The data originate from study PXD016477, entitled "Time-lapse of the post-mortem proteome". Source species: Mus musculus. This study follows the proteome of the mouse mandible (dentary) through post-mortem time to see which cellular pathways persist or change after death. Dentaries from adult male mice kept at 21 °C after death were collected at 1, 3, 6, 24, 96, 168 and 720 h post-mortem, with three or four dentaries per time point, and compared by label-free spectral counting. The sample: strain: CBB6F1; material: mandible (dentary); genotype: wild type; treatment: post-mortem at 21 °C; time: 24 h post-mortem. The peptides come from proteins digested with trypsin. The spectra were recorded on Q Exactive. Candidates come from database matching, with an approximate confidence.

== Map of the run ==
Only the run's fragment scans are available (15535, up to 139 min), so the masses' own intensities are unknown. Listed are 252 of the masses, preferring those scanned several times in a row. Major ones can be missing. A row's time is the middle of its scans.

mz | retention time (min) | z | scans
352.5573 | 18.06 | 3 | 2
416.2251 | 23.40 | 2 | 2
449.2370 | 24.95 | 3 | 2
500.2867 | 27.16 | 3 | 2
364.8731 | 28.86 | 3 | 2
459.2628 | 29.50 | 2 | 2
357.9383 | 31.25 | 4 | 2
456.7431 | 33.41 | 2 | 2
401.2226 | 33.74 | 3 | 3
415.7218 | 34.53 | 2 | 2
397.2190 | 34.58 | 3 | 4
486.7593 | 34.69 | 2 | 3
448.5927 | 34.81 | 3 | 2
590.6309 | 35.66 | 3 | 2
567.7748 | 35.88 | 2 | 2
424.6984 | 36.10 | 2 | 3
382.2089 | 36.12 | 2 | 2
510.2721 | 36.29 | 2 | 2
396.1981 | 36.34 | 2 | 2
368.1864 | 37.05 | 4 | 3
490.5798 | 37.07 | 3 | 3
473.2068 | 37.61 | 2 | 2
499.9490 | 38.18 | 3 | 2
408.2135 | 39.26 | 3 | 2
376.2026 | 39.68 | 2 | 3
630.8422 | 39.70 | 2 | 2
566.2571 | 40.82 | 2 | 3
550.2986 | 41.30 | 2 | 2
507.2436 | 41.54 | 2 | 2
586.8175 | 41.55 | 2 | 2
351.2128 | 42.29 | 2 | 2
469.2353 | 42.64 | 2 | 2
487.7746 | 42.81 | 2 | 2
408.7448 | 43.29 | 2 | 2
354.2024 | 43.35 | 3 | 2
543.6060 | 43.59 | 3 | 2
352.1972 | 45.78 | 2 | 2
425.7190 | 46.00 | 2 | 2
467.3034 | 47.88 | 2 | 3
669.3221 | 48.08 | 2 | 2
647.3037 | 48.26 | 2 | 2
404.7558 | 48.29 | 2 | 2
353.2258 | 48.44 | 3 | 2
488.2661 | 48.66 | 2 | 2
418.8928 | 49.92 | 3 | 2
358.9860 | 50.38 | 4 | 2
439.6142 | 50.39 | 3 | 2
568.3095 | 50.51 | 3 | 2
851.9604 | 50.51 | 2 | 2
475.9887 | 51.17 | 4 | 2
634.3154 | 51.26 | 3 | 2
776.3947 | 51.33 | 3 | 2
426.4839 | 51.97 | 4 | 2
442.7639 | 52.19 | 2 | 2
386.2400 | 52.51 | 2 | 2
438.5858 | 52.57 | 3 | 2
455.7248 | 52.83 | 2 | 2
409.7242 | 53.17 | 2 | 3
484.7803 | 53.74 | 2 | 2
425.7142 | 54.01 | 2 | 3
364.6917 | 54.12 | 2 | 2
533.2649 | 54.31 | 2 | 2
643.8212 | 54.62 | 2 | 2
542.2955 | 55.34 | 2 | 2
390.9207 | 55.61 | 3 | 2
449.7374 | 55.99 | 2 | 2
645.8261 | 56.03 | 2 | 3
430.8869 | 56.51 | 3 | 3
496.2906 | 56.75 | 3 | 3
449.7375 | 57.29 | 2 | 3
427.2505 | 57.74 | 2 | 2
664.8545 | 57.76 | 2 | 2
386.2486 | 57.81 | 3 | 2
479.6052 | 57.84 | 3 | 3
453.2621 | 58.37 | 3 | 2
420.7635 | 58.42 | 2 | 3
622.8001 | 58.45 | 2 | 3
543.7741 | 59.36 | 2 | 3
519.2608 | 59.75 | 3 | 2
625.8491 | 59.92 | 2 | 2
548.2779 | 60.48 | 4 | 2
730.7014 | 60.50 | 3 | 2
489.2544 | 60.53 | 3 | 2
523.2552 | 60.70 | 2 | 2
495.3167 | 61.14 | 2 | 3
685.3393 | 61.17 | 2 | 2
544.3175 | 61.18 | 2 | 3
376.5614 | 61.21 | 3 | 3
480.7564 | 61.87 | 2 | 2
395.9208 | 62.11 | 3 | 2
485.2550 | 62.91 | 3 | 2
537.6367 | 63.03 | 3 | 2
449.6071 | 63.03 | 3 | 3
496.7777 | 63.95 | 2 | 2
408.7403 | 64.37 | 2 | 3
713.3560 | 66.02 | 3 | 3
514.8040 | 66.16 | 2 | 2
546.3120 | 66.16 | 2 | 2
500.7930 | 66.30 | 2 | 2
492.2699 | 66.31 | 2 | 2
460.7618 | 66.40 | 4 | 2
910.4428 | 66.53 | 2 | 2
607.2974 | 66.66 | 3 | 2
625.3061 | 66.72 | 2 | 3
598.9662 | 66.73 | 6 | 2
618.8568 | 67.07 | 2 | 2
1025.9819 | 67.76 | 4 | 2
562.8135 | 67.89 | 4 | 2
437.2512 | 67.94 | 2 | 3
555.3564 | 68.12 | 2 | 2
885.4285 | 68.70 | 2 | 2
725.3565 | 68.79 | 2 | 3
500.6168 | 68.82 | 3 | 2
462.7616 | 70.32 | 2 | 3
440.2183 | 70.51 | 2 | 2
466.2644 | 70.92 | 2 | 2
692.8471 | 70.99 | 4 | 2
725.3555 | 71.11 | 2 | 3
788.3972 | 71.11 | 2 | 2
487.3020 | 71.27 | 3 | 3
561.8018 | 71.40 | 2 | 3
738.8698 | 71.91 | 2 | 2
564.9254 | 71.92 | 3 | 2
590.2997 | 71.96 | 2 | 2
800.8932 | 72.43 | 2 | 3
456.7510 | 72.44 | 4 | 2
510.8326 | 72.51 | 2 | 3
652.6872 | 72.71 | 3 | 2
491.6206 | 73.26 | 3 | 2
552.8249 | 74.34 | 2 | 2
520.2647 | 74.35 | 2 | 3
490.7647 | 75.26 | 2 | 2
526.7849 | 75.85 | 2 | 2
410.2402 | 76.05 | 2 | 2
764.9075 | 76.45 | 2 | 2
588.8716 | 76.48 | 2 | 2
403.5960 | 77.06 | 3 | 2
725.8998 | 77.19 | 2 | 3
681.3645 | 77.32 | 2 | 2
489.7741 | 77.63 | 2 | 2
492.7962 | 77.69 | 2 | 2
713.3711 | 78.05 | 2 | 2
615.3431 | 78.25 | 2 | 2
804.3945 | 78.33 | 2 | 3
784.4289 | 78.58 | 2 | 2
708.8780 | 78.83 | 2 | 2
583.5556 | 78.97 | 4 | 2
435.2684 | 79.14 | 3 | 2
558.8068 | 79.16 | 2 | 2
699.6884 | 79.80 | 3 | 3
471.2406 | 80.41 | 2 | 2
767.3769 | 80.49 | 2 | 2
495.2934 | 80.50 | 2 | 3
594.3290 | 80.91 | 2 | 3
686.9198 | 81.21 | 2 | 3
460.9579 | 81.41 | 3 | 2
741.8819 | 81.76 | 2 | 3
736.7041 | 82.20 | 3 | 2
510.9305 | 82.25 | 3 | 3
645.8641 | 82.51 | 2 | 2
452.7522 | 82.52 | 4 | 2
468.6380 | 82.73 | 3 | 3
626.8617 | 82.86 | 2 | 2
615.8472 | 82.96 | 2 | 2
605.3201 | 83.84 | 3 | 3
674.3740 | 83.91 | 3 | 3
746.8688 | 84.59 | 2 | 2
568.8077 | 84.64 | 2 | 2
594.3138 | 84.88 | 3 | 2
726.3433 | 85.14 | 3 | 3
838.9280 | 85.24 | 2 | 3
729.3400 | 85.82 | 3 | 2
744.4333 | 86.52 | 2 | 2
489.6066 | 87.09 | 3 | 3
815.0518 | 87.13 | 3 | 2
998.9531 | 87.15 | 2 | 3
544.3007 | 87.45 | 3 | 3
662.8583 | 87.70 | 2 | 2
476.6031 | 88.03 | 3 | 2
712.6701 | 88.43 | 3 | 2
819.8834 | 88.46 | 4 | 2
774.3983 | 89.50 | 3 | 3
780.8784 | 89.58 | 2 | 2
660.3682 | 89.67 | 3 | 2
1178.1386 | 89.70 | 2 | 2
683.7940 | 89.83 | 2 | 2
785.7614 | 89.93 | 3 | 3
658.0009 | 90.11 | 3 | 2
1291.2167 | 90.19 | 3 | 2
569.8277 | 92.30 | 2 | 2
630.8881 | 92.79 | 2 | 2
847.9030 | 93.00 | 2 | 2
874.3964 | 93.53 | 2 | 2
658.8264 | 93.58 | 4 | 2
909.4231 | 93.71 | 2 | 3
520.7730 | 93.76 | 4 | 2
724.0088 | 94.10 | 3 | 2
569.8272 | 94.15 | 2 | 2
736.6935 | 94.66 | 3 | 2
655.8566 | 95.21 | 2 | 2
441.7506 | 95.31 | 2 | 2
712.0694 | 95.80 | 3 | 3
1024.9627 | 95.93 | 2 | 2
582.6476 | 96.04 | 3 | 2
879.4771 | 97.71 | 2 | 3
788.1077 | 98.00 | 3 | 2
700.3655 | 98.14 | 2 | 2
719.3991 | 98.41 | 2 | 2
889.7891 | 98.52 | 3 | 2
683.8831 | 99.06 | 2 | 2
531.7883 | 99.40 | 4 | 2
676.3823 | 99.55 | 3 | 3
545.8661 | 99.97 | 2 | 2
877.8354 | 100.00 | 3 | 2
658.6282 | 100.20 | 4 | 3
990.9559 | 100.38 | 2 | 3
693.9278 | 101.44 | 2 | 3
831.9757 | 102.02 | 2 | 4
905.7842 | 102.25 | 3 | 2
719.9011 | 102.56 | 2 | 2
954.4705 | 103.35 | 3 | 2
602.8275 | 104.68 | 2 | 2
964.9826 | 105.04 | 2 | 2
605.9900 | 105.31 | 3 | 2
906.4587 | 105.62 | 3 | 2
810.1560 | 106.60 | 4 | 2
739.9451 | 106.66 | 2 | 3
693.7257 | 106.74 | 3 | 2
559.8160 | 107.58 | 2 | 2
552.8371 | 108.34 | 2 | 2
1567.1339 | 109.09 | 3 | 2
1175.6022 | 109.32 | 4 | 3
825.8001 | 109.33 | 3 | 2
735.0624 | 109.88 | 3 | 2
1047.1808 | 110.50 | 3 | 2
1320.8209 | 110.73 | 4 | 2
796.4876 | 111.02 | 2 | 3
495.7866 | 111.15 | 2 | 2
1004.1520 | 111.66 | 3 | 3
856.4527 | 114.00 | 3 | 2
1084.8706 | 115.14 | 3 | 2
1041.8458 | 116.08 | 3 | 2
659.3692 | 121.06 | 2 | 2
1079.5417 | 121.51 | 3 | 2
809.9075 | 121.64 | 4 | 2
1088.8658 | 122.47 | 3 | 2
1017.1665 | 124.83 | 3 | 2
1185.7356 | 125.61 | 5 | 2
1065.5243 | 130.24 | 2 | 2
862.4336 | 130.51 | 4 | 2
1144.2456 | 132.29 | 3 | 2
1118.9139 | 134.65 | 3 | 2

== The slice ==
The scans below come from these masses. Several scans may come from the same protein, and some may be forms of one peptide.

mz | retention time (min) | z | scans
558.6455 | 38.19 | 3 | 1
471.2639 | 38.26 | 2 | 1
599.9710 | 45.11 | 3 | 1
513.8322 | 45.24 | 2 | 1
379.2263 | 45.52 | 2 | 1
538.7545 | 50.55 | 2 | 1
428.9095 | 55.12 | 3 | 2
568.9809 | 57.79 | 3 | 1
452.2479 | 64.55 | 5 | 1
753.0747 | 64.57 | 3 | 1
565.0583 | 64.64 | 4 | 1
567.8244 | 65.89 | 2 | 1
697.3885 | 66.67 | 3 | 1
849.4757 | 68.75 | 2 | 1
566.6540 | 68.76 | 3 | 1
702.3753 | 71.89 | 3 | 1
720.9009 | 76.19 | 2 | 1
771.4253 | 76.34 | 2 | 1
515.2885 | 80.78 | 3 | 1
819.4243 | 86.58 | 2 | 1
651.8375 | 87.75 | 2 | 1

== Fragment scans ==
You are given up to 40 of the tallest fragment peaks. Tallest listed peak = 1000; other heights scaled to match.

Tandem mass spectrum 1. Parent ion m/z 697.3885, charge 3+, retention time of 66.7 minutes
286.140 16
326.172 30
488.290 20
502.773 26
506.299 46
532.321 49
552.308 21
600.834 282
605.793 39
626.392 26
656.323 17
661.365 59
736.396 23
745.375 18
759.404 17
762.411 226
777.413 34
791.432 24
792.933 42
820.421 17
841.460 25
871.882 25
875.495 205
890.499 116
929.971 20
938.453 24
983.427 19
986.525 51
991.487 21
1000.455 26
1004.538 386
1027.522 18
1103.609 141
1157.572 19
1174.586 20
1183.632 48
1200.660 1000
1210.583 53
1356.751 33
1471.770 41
Assignment: YTKIIDGVPVEITEKQTR 99%
From: Periostin (Postn, Q62009)
Annotated peaks: 286.140: int(IDG), 326.172: int(PVE), 488.290: b4-18, 502.773: y8^2, 506.299: b4, 532.321: y4, 552.308: y9^2, 600.834: y10^2, 661.365: y5, 736.396: y13^2, 762.411: y6, 791.432: b7, 792.933: y14^2, 875.495: y7, 890.499: b8, 986.525: y8-18, 1004.538: y8, 1103.609: y9, 1183.632: y10-17, 1200.660: y10, 1356.751: y12, 1471.770: y13

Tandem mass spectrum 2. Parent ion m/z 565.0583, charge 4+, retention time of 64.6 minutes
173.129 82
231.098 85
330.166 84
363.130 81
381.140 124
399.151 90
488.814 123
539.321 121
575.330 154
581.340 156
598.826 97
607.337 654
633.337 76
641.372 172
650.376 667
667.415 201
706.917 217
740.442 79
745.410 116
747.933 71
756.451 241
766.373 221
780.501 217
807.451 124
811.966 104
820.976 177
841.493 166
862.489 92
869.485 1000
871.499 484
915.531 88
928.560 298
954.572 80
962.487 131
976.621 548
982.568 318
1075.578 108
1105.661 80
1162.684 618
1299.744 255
Assignment: EGETVTEVIHGEPVIKKYTK 99%
From: Periostin (Postn, Q62009)
Annotated peaks: 231.098: int(ET), 330.166: int(ETV), 399.151: b4-18, 488.814: y8^2, 539.321: y4, 581.340: y15^3, 641.372: y11-18^2, 650.376: y11^2, 667.415: y5, 706.917: y12^2, 747.933: y13-17^2, 756.451: y13^2, 780.501: y6, 811.966: y14-18^2, 820.976: y14^2, 862.489: y15-18^2, 871.499: y15^2, 976.621: y8, 1105.661: y9, 1162.684: y10, 1299.744: y11

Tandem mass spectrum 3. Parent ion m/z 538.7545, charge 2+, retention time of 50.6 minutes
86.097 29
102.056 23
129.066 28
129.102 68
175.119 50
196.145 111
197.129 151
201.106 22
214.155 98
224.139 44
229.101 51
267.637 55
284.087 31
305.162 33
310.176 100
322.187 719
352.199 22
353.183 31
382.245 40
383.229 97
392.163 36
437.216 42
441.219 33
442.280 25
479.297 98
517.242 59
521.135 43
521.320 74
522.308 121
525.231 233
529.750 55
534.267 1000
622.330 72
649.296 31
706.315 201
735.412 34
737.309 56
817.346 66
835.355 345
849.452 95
Assignment: QIEGDPDFR 99%
From: Periostin (Postn, Q62009)
Annotated peaks: 86.097: L/I immonium, 102.056: E immonium, 175.119: y1, 214.155: a2, 224.139: b2-18, 267.637: y4^2, 305.162: y2-17, 322.187: y2, 353.183: b3-18, 437.216: y3, 517.242: y4-17, 525.231: b5-18, 529.750: precursor-18^2, 534.267: y4, 649.296: y5, 706.315: y6, 737.309: b7-18, 817.346: y7-18, 835.355: y7

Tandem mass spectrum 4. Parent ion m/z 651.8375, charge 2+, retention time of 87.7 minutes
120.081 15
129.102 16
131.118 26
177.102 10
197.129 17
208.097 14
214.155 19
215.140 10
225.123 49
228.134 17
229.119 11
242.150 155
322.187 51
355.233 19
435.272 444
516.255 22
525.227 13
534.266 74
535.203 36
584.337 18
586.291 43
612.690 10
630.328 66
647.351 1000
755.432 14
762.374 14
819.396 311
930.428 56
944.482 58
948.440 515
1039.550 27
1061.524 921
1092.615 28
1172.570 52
Assignment: IQIEGDPDFRL 99%
From: Periostin (Postn, Q62009)
Annotated peaks: 120.081: F immonium, 214.155: a2, 225.123: b2-17, 242.150: b2, 355.233: b3, 435.272: y3, 516.255: int(PDFR), 586.291: b10^2, 630.328: y5-17, 647.351: y5, 762.374: y6, 819.396: y7, 930.428: y8-18, 948.440: y8, 1061.524: y9

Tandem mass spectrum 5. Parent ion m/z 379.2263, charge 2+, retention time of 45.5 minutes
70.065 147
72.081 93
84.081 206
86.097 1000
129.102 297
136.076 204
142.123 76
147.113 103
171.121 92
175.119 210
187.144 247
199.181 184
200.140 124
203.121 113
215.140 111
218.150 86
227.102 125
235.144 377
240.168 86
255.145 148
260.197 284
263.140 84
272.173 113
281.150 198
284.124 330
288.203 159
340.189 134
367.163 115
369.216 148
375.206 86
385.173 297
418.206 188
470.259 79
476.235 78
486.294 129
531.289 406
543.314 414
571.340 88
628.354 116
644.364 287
Assignment: ITGPEIK 99%
From: Periostin (Postn, Q62009)
Annotated peaks: 70.065: P immonium, 84.081: K-17 immonium, 86.097: L/I immonium, 129.102: y1-18, 147.113: y1, 187.144: a2, 215.140: b2, 260.197: y2, 284.124: int(GPE), 340.189: int(PEI), 369.216: b4, 385.173: int(TGPE), 486.294: y4, 543.314: y5, 644.364: y6

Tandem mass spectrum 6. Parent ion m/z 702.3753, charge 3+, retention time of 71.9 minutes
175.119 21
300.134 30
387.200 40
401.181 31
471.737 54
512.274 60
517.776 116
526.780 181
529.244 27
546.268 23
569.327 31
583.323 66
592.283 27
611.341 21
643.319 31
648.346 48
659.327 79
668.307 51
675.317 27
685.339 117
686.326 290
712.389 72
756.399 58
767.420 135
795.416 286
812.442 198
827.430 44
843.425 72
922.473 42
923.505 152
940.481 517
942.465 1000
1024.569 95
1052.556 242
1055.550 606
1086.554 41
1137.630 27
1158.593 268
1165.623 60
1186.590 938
Assignment: FVRGSTFKEIPMTVYTTK 99%
From: Periostin (Postn, Q62009)
Annotated peaks: 512.274: y4, 517.776: b9-18^2, 526.780: b9^2, 583.323: b10^2, 592.283: int(PMTVY), 611.341: y5, 648.346: b6, 712.389: y6, 767.420: a7, 795.416: b7, 843.425: y7, 922.473: y8-18, 923.505: b8, 940.481: y8, 1052.556: b9, 1165.623: b10

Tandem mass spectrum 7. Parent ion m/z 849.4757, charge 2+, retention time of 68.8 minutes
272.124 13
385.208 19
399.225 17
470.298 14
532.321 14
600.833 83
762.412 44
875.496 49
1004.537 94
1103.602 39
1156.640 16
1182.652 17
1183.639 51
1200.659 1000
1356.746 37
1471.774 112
Against scan 1, this peptide measures about 392.21 Da lighter. Recurring here: that scan's y6, y7, y8, y9, y10, y10^2, y12 and y13. Shifted by that mass: scan 1's b7 to 399.225 (b4 here).
Assignment: IIDGVPVEITEKQTR 99%
From: Periostin (Postn, Q62009)
Annotated peaks: 272.124: int(DGV), 385.208: int(IDGV), 399.225: b4, 532.321: y4, 600.833: y10^2, 762.412: y6, 875.496: y7, 1004.537: y8, 1103.602: y9, 1182.652: y10-18, 1183.639: y10-17, 1200.659: y10, 1356.746: y12, 1471.774: y13

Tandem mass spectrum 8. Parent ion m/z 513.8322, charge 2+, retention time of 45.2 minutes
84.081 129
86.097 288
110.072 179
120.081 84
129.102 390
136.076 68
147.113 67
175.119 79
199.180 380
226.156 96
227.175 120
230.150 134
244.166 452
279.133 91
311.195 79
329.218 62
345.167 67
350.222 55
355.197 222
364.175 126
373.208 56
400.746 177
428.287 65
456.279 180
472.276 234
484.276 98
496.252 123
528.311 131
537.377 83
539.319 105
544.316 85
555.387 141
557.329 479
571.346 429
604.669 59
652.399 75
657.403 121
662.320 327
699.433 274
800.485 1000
Assignment: IITKVVEPK 99%
From: Periostin (Postn, Q62009)
Annotated peaks: 84.081: K-17 immonium, 86.097: L/I immonium, 129.102: y1-18, 147.113: y1, 199.180: a2, 226.156: y2-18, 227.175: b2, 230.150: int(TK), 244.166: y2, 329.218: int(TKV), 350.222: y6^2, 355.197: y3-18, 373.208: y3, 400.746: y7^2, 428.287: int(TKVV), 456.279: int(KVVE), 472.276: y4, 537.377: b5-18, 555.387: b5, 571.346: y5, 699.433: y6, 800.485: y7

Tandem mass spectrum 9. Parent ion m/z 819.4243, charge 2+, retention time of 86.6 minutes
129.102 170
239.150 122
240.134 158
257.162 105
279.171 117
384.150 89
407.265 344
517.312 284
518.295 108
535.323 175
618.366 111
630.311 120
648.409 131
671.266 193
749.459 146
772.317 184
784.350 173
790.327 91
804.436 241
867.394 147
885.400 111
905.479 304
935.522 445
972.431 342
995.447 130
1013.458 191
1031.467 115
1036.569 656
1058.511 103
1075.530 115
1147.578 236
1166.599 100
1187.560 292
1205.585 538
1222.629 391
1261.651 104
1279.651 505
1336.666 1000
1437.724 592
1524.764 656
Assignment: ISTGGGETGETLQKFL 99%
From: Periostin (Postn, Q62009)
Annotated peaks: 257.162: int(QK), 279.171: y2, 407.265: y3, 517.312: y4-18, 518.295: y4-17, 535.323: y4, 648.409: y5, 749.459: y6, 935.522: y8, 972.431: b11-18, 1036.569: y9, 1222.629: y11, 1261.651: y12-18, 1279.651: y12, 1336.666: y13, 1437.724: y14, 1524.764: y15

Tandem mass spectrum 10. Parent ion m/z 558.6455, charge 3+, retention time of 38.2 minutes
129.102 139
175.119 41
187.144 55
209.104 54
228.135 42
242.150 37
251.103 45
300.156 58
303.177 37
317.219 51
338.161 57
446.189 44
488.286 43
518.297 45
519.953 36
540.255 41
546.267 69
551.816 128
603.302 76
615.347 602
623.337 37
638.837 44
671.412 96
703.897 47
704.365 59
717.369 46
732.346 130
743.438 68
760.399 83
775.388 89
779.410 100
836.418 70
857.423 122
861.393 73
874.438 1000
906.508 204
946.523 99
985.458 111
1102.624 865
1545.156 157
Assignment: VQTDKPVYKPGQSVK 90%
From: Murinoglobulin-1 (Mug1, P28665) (or a close relative)
Annotated peaks: 129.102: y1-18, 228.135: b2, 488.286: int(KPVY), 518.297: y5, 551.816: y10^2, 615.347: y6, 743.438: y7, 779.410: y14-17^2, 906.508: y8, 1102.624: y10

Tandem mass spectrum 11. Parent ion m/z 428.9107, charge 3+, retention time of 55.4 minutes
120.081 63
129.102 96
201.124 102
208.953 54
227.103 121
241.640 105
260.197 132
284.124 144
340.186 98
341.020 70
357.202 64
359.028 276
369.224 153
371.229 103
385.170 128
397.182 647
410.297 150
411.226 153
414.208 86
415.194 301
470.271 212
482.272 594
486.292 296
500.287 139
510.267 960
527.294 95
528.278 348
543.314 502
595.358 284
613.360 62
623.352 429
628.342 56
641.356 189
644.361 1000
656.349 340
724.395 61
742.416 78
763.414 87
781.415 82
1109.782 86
Compared with scan 5, the neutral mass is about 527.27 Da heavier. Shared peaks include scan 5's y2, y4, y5 and y6. Shifted by that mass: scan 5's b2 to 742.416 (b6 here).
Assignment: EERIITGPEIK 99%
From: Periostin (Postn, Q62009)
Annotated peaks: 129.102: y1-18, 227.103: int(PE), 260.197: y2, 284.124: int(GPE), 340.186: int(PEI), 371.229: y3-18, 385.170: int(TGPE), 397.182: b3-18, 415.194: b3, 486.292: y4, 500.287: a4, 510.267: b4-18, 528.278: b4, 543.314: y5, 623.352: b5-18, 641.356: b5, 644.361: y6, 724.395: b6-18, 742.416: b6, 781.415: b7-18

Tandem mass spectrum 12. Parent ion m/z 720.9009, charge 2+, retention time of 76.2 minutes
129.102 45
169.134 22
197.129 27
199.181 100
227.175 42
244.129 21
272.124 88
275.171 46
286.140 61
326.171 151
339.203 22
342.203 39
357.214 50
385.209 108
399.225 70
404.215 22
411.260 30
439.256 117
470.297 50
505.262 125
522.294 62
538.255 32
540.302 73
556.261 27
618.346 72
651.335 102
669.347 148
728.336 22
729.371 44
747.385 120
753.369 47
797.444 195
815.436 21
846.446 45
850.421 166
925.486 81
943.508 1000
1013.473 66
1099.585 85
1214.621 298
Against scan 7, the neutral mass is about 257.15 Da lighter. Recurring here: scan 7's b4. Moved by the same mass: scan 7's y4 to 275.171 (y2 here), y6 to 505.262 (y4 here), y7 to 618.346 (y5 here), y8 to 747.385 (y6 here), y9 to 846.446 (y7 here).
Assignment: IIDGVPVEITEKQ 99%
From: Periostin (Postn, Q62009)
Annotated peaks: 169.134: int(VP-28), 197.129: int(VP), 199.181: a2, 227.175: b2, 272.124: int(DGV), 275.171: y2, 286.140: int(IDG), 326.171: int(PVE), 342.203: b3, 385.209: int(IDGV), 399.225: b4, 404.215: y3, 439.256: int(PVEI), 505.262: y4, 540.302: int(PVEIT), 618.346: y5, 669.347: int(PVEITE), 729.371: y6-18, 747.385: y6, 846.446: y7, 925.486: y8-18, 943.508: y8, 1099.585: y10, 1214.621: y11

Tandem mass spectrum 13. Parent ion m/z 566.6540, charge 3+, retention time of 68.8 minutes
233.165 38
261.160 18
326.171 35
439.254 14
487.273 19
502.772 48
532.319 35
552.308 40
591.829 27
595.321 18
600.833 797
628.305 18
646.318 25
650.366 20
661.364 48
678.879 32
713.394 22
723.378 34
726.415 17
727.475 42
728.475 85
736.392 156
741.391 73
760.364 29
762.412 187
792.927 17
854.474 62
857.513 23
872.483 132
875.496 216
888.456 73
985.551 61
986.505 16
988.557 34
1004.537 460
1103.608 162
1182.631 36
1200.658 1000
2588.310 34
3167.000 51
The same neutral mass as scan 7, at another charge and at about the same time. The peaks in common include scan 7's y4, y6, y7, y8, y9, y10 and y10^2.
Assignment: IIDGVPVEITEKQTR 99%
From: Periostin (Postn, Q62009)
Annotated peaks: 326.171: int(PVE), 439.254: int(PVEI), 502.772: y8^2, 532.319: y4, 552.308: y9^2, 591.829: y10-18^2, 600.833: y10^2, 650.366: y11^2, 661.364: y5, 678.879: y12^2, 736.392: y13^2, 762.412: y6, 792.927: y14^2, 875.496: y7, 1004.537: y8, 1103.608: y9, 1200.658: y10

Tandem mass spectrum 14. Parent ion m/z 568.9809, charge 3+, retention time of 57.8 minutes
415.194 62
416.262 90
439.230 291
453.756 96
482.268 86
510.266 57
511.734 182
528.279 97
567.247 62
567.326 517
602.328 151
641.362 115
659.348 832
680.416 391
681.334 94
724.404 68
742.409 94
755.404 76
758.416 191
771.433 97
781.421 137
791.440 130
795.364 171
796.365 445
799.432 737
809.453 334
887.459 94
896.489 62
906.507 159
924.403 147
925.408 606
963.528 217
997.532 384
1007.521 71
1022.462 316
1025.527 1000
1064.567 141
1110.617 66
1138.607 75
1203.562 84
Compared with scan 11, this peptide measures about 420.21 Da heavier. Shared peaks include that scan's b3, b4, b5 and b6. Moved by the same mass: scan 11's y2 to 680.416 (y5 here), y4 to 906.507 (y7 here), y5 to 963.528 (y8 here), y6 to 1064.567 (y9 here).
Assignment: EERIITGPEIKYTR 99%
From: Periostin (Postn, Q62009)
Annotated peaks: 415.194: b3, 439.230: y3, 453.756: y7^2, 482.268: y8^2, 510.266: b4-18, 528.279: b4, 567.326: y4, 641.362: b5, 680.416: y5, 724.404: b6-18, 742.409: b6, 771.433: a7, 781.421: b7-18, 791.440: y6-18, 799.432: b7, 809.453: y6, 896.489: b8, 906.507: y7, 963.528: y8, 997.532: a9, 1007.521: b9-18, 1025.527: b9, 1064.567: y9, 1110.617: a10, 1138.607: b10

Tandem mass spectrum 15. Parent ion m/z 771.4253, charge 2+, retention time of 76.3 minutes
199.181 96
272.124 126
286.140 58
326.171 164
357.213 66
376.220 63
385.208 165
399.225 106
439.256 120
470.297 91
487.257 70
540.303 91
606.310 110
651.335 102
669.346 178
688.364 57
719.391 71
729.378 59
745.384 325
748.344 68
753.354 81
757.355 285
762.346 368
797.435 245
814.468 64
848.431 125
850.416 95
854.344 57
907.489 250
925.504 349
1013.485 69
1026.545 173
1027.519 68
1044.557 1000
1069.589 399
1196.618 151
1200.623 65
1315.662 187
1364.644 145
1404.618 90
Against scan 12, the neutral mass is about 101.05 Da heavier. Shared peaks include scan 12's b4. Moved by the same mass: that scan's y2 to 376.220 (y3 here), y4 to 606.310 (y5 here), y5 to 719.391 (y6 here), y6 to 848.431 (y7 here), y8 to 1044.557 (y9 here).
Assignment: IIDGVPVEITEKQT 99%
From: Periostin (Postn, Q62009)
Annotated peaks: 199.181: a2, 272.124: int(DGV), 286.140: int(IDG), 326.171: int(PVE), 376.220: y3, 385.208: int(IDGV), 399.225: b4, 439.256: int(PVEI), 487.257: y4-18, 540.303: int(PVEIT), 606.310: y5, 669.346: int(PVEITE), 719.391: y6, 848.431: y7, 1026.545: y9-18, 1027.519: y9-17, 1044.557: y9, 1315.662: y12

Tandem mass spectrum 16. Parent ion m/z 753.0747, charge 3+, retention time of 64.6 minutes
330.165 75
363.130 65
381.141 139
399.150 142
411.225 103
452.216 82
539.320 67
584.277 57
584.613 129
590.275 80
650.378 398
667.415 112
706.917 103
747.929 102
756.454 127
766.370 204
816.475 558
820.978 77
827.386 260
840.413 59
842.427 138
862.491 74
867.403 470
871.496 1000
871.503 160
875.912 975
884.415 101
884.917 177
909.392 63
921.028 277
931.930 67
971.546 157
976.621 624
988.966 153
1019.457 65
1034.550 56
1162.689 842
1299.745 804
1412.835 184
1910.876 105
The same neutral mass as scan 2, in a different charge state and at about the same time. The peaks in common include that scan's y8, y10, y11, y11^2, y12^2, y13^2, y14^2 and y15^2.
Assignment: EGETVTEVIHGEPVIKKYTK 99%
From: Periostin (Postn, Q62009)
Annotated peaks: 330.165: int(ETV), 399.150: b4-18, 411.225: y3, 539.320: y4, 650.378: y11^2, 667.415: y5, 706.917: y12^2, 747.929: y13-17^2, 756.454: y13^2, 820.978: y14^2, 827.386: b8-18, 862.491: y15-18^2, 871.496: y15^2, 921.028: y16^2, 971.546: y17^2, 976.621: y8, 1162.689: y10, 1299.745: y11, 1412.835: y12

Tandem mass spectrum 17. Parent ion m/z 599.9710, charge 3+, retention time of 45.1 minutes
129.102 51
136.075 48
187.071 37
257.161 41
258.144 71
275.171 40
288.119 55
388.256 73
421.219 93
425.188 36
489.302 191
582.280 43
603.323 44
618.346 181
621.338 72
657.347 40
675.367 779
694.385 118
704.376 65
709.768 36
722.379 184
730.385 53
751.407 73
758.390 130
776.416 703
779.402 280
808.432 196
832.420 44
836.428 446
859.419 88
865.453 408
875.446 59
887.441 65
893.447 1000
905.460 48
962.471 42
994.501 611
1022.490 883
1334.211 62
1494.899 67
Assignment: YTRISTGGGETGETLQK 99%
From: Periostin (Postn, Q62009)
Annotated peaks: 129.102: y1-18, 136.075: Y immonium, 187.071: int(GE), 257.161: y2-18, 258.144: y2-17, 275.171: y2, 288.119: int(GET), 388.256: y3, 421.219: b3, 489.302: y4, 603.323: b5-18, 618.346: y5, 621.338: b5, 675.367: y6, 694.385: a6, 704.376: b6-18, 722.379: b6, 751.407: a7, 776.416: y7, 779.402: b7, 808.432: a8, 836.428: b8, 865.453: a9, 875.446: b9-18, 887.441: y8-18, 893.447: b9, 905.460: y8, 962.471: y9, 994.501: a10, 1022.490: b10

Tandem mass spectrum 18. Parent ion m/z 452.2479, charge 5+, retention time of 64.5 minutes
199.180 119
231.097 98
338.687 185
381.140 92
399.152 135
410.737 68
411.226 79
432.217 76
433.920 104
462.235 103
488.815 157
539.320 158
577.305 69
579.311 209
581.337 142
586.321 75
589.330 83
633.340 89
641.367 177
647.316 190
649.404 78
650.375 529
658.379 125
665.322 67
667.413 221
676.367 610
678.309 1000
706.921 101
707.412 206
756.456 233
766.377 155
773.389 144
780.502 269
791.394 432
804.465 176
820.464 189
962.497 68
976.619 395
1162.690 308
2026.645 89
The same neutral mass as scan 16, at another charge and at about the same time. Shared peaks include that scan's y3, y4, y5, y8, y10, y11^2, y12^2 and y13^2.
Assignment: EGETVTEVIHGEPVIKKYTK 99%
From: Periostin (Postn, Q62009)
Annotated peaks: 399.152: b4-18, 411.226: y3, 433.920: y11^3, 488.815: y8^2, 539.320: y4, 581.337: y15^3, 641.367: y11-18^2, 649.404: y5-18, 650.375: y11^2, 667.413: y5, 706.921: y12^2, 756.456: y13^2, 780.502: y6, 976.619: y8, 1162.690: y10

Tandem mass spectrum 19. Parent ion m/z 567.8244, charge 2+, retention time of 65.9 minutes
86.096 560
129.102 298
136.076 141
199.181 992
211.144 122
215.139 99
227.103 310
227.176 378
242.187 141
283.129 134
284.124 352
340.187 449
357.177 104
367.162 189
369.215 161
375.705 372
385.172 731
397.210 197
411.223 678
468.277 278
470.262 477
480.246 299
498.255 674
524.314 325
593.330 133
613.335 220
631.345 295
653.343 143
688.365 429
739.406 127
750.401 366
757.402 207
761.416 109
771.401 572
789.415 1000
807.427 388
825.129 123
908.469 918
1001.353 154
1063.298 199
Assignment: IITGPEIKYT 99%
From: Periostin (Postn, Q62009)
Annotated peaks: 86.096: L/I immonium, 136.076: Y immonium, 199.181: a2, 215.139: int(IT), 227.103: int(PE), 227.176: b2, 242.187: int(IK), 283.129: y2, 284.124: int(GPE), 340.187: int(PEI), 369.215: int(ITGP), 375.705: y6^2, 385.172: int(TGPE), 397.210: int(GPEI), 411.223: y3, 524.314: y4, 593.330: b6-18, 631.345: int(PEIKY), 653.343: y5, 750.401: y6, 789.415: y7-18, 807.427: y7, 908.469: y8

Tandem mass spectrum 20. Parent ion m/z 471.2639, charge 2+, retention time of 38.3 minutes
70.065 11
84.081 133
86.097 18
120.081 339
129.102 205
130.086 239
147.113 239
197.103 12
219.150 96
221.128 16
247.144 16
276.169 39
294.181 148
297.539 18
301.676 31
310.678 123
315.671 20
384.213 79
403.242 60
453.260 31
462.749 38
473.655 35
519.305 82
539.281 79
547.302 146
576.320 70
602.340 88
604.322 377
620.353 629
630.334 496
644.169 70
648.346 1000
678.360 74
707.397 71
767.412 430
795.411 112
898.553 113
Assignment: FVRGSTFK 98%
From: Periostin (Postn, Q62009)
Annotated peaks: 84.081: K-17 immonium, 120.081: F immonium, 129.102: y1-18, 130.086: y1-17, 147.113: y1, 219.150: a2, 247.144: b2, 276.169: y2-18, 294.181: y2, 315.671: b6-18^2, 403.242: b3, 462.749: precursor-17^2, 519.305: a5, 539.281: y5, 547.302: b5, 620.353: a6, 630.334: b6-18, 648.346: b6, 678.360: y6-17, 795.411: b7

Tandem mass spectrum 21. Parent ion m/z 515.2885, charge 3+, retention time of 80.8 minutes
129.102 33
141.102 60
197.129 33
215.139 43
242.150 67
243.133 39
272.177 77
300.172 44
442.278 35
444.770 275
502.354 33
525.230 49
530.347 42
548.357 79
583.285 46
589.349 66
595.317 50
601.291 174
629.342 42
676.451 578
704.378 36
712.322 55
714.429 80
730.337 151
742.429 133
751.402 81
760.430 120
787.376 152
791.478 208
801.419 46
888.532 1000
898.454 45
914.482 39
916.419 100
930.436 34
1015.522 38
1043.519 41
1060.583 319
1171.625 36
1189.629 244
Relative to scan 4, this peptide measures about 241.18 Da heavier. The peaks in common include scan 4's b2. Moved by the same mass: scan 4's y3 to 676.451 (y5 here), y5 to 888.532 (y7 here), y7 to 1060.583 (y9 here), y8 to 1189.629 (y10 here).
Assignment: IQIEGDPDFRLIK 99%
From: Periostin (Postn, Q62009)
Annotated peaks: 129.102: y1-18, 215.139: int(IE-28), 242.150: b2, 243.133: int(IE), 444.770: y7^2, 530.347: int(FRLI), 595.317: y10^2, 629.342: int(PDFRL), 676.451: y5, 742.429: int(PDFRLI), 791.478: y6, 888.532: y7, 1060.583: y9, 1171.625: y10-18, 1189.629: y10

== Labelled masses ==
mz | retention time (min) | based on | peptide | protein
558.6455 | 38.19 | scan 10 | VQTDKPVYKPGQSVK | Mug1 (or a close relative)
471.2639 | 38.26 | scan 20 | FVRGSTFK | Postn
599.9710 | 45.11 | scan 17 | YTRISTGGGETGETLQK | Postn
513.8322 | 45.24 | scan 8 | IITKVVEPK | Postn
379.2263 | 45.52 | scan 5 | ITGPEIK | Postn
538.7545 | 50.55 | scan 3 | QIEGDPDFR | Postn
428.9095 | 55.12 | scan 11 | EERIITGPEIK | Postn
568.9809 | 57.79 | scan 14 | EERIITGPEIKYTR | Postn
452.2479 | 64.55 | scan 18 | EGETVTEVIHGEPVIKKYTK | Postn
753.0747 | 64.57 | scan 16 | EGETVTEVIHGEPVIKKYTK | Postn
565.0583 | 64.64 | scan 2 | EGETVTEVIHGEPVIKKYTK | Postn
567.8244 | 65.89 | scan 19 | IITGPEIKYT | Postn
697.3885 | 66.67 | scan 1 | YTKIIDGVPVEITEKQTR | Postn
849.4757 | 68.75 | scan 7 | IIDGVPVEITEKQTR | Postn
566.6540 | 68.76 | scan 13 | IIDGVPVEITEKQTR | Postn
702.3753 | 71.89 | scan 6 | FVRGSTFKEIPMTVYTTK | Postn
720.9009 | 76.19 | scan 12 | IIDGVPVEITEKQ | Postn
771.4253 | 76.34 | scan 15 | IIDGVPVEITEKQT | Postn
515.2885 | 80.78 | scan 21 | IQIEGDPDFRLIK | Postn
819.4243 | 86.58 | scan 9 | ISTGGGETGETLQKFL | Postn
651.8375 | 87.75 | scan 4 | IQIEGDPDFRL | Postn

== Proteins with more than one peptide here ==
- Scans 1, 2, 3, 4, 5, 6, 7, 8, 9, 11, 12, 13, 14, 15, 16, 17, 18, 19, 20 and 21: 17 peptides of Periostin (Postn, Q62009). These scans cover residues 657-683 and 705-782 of its 838 residues.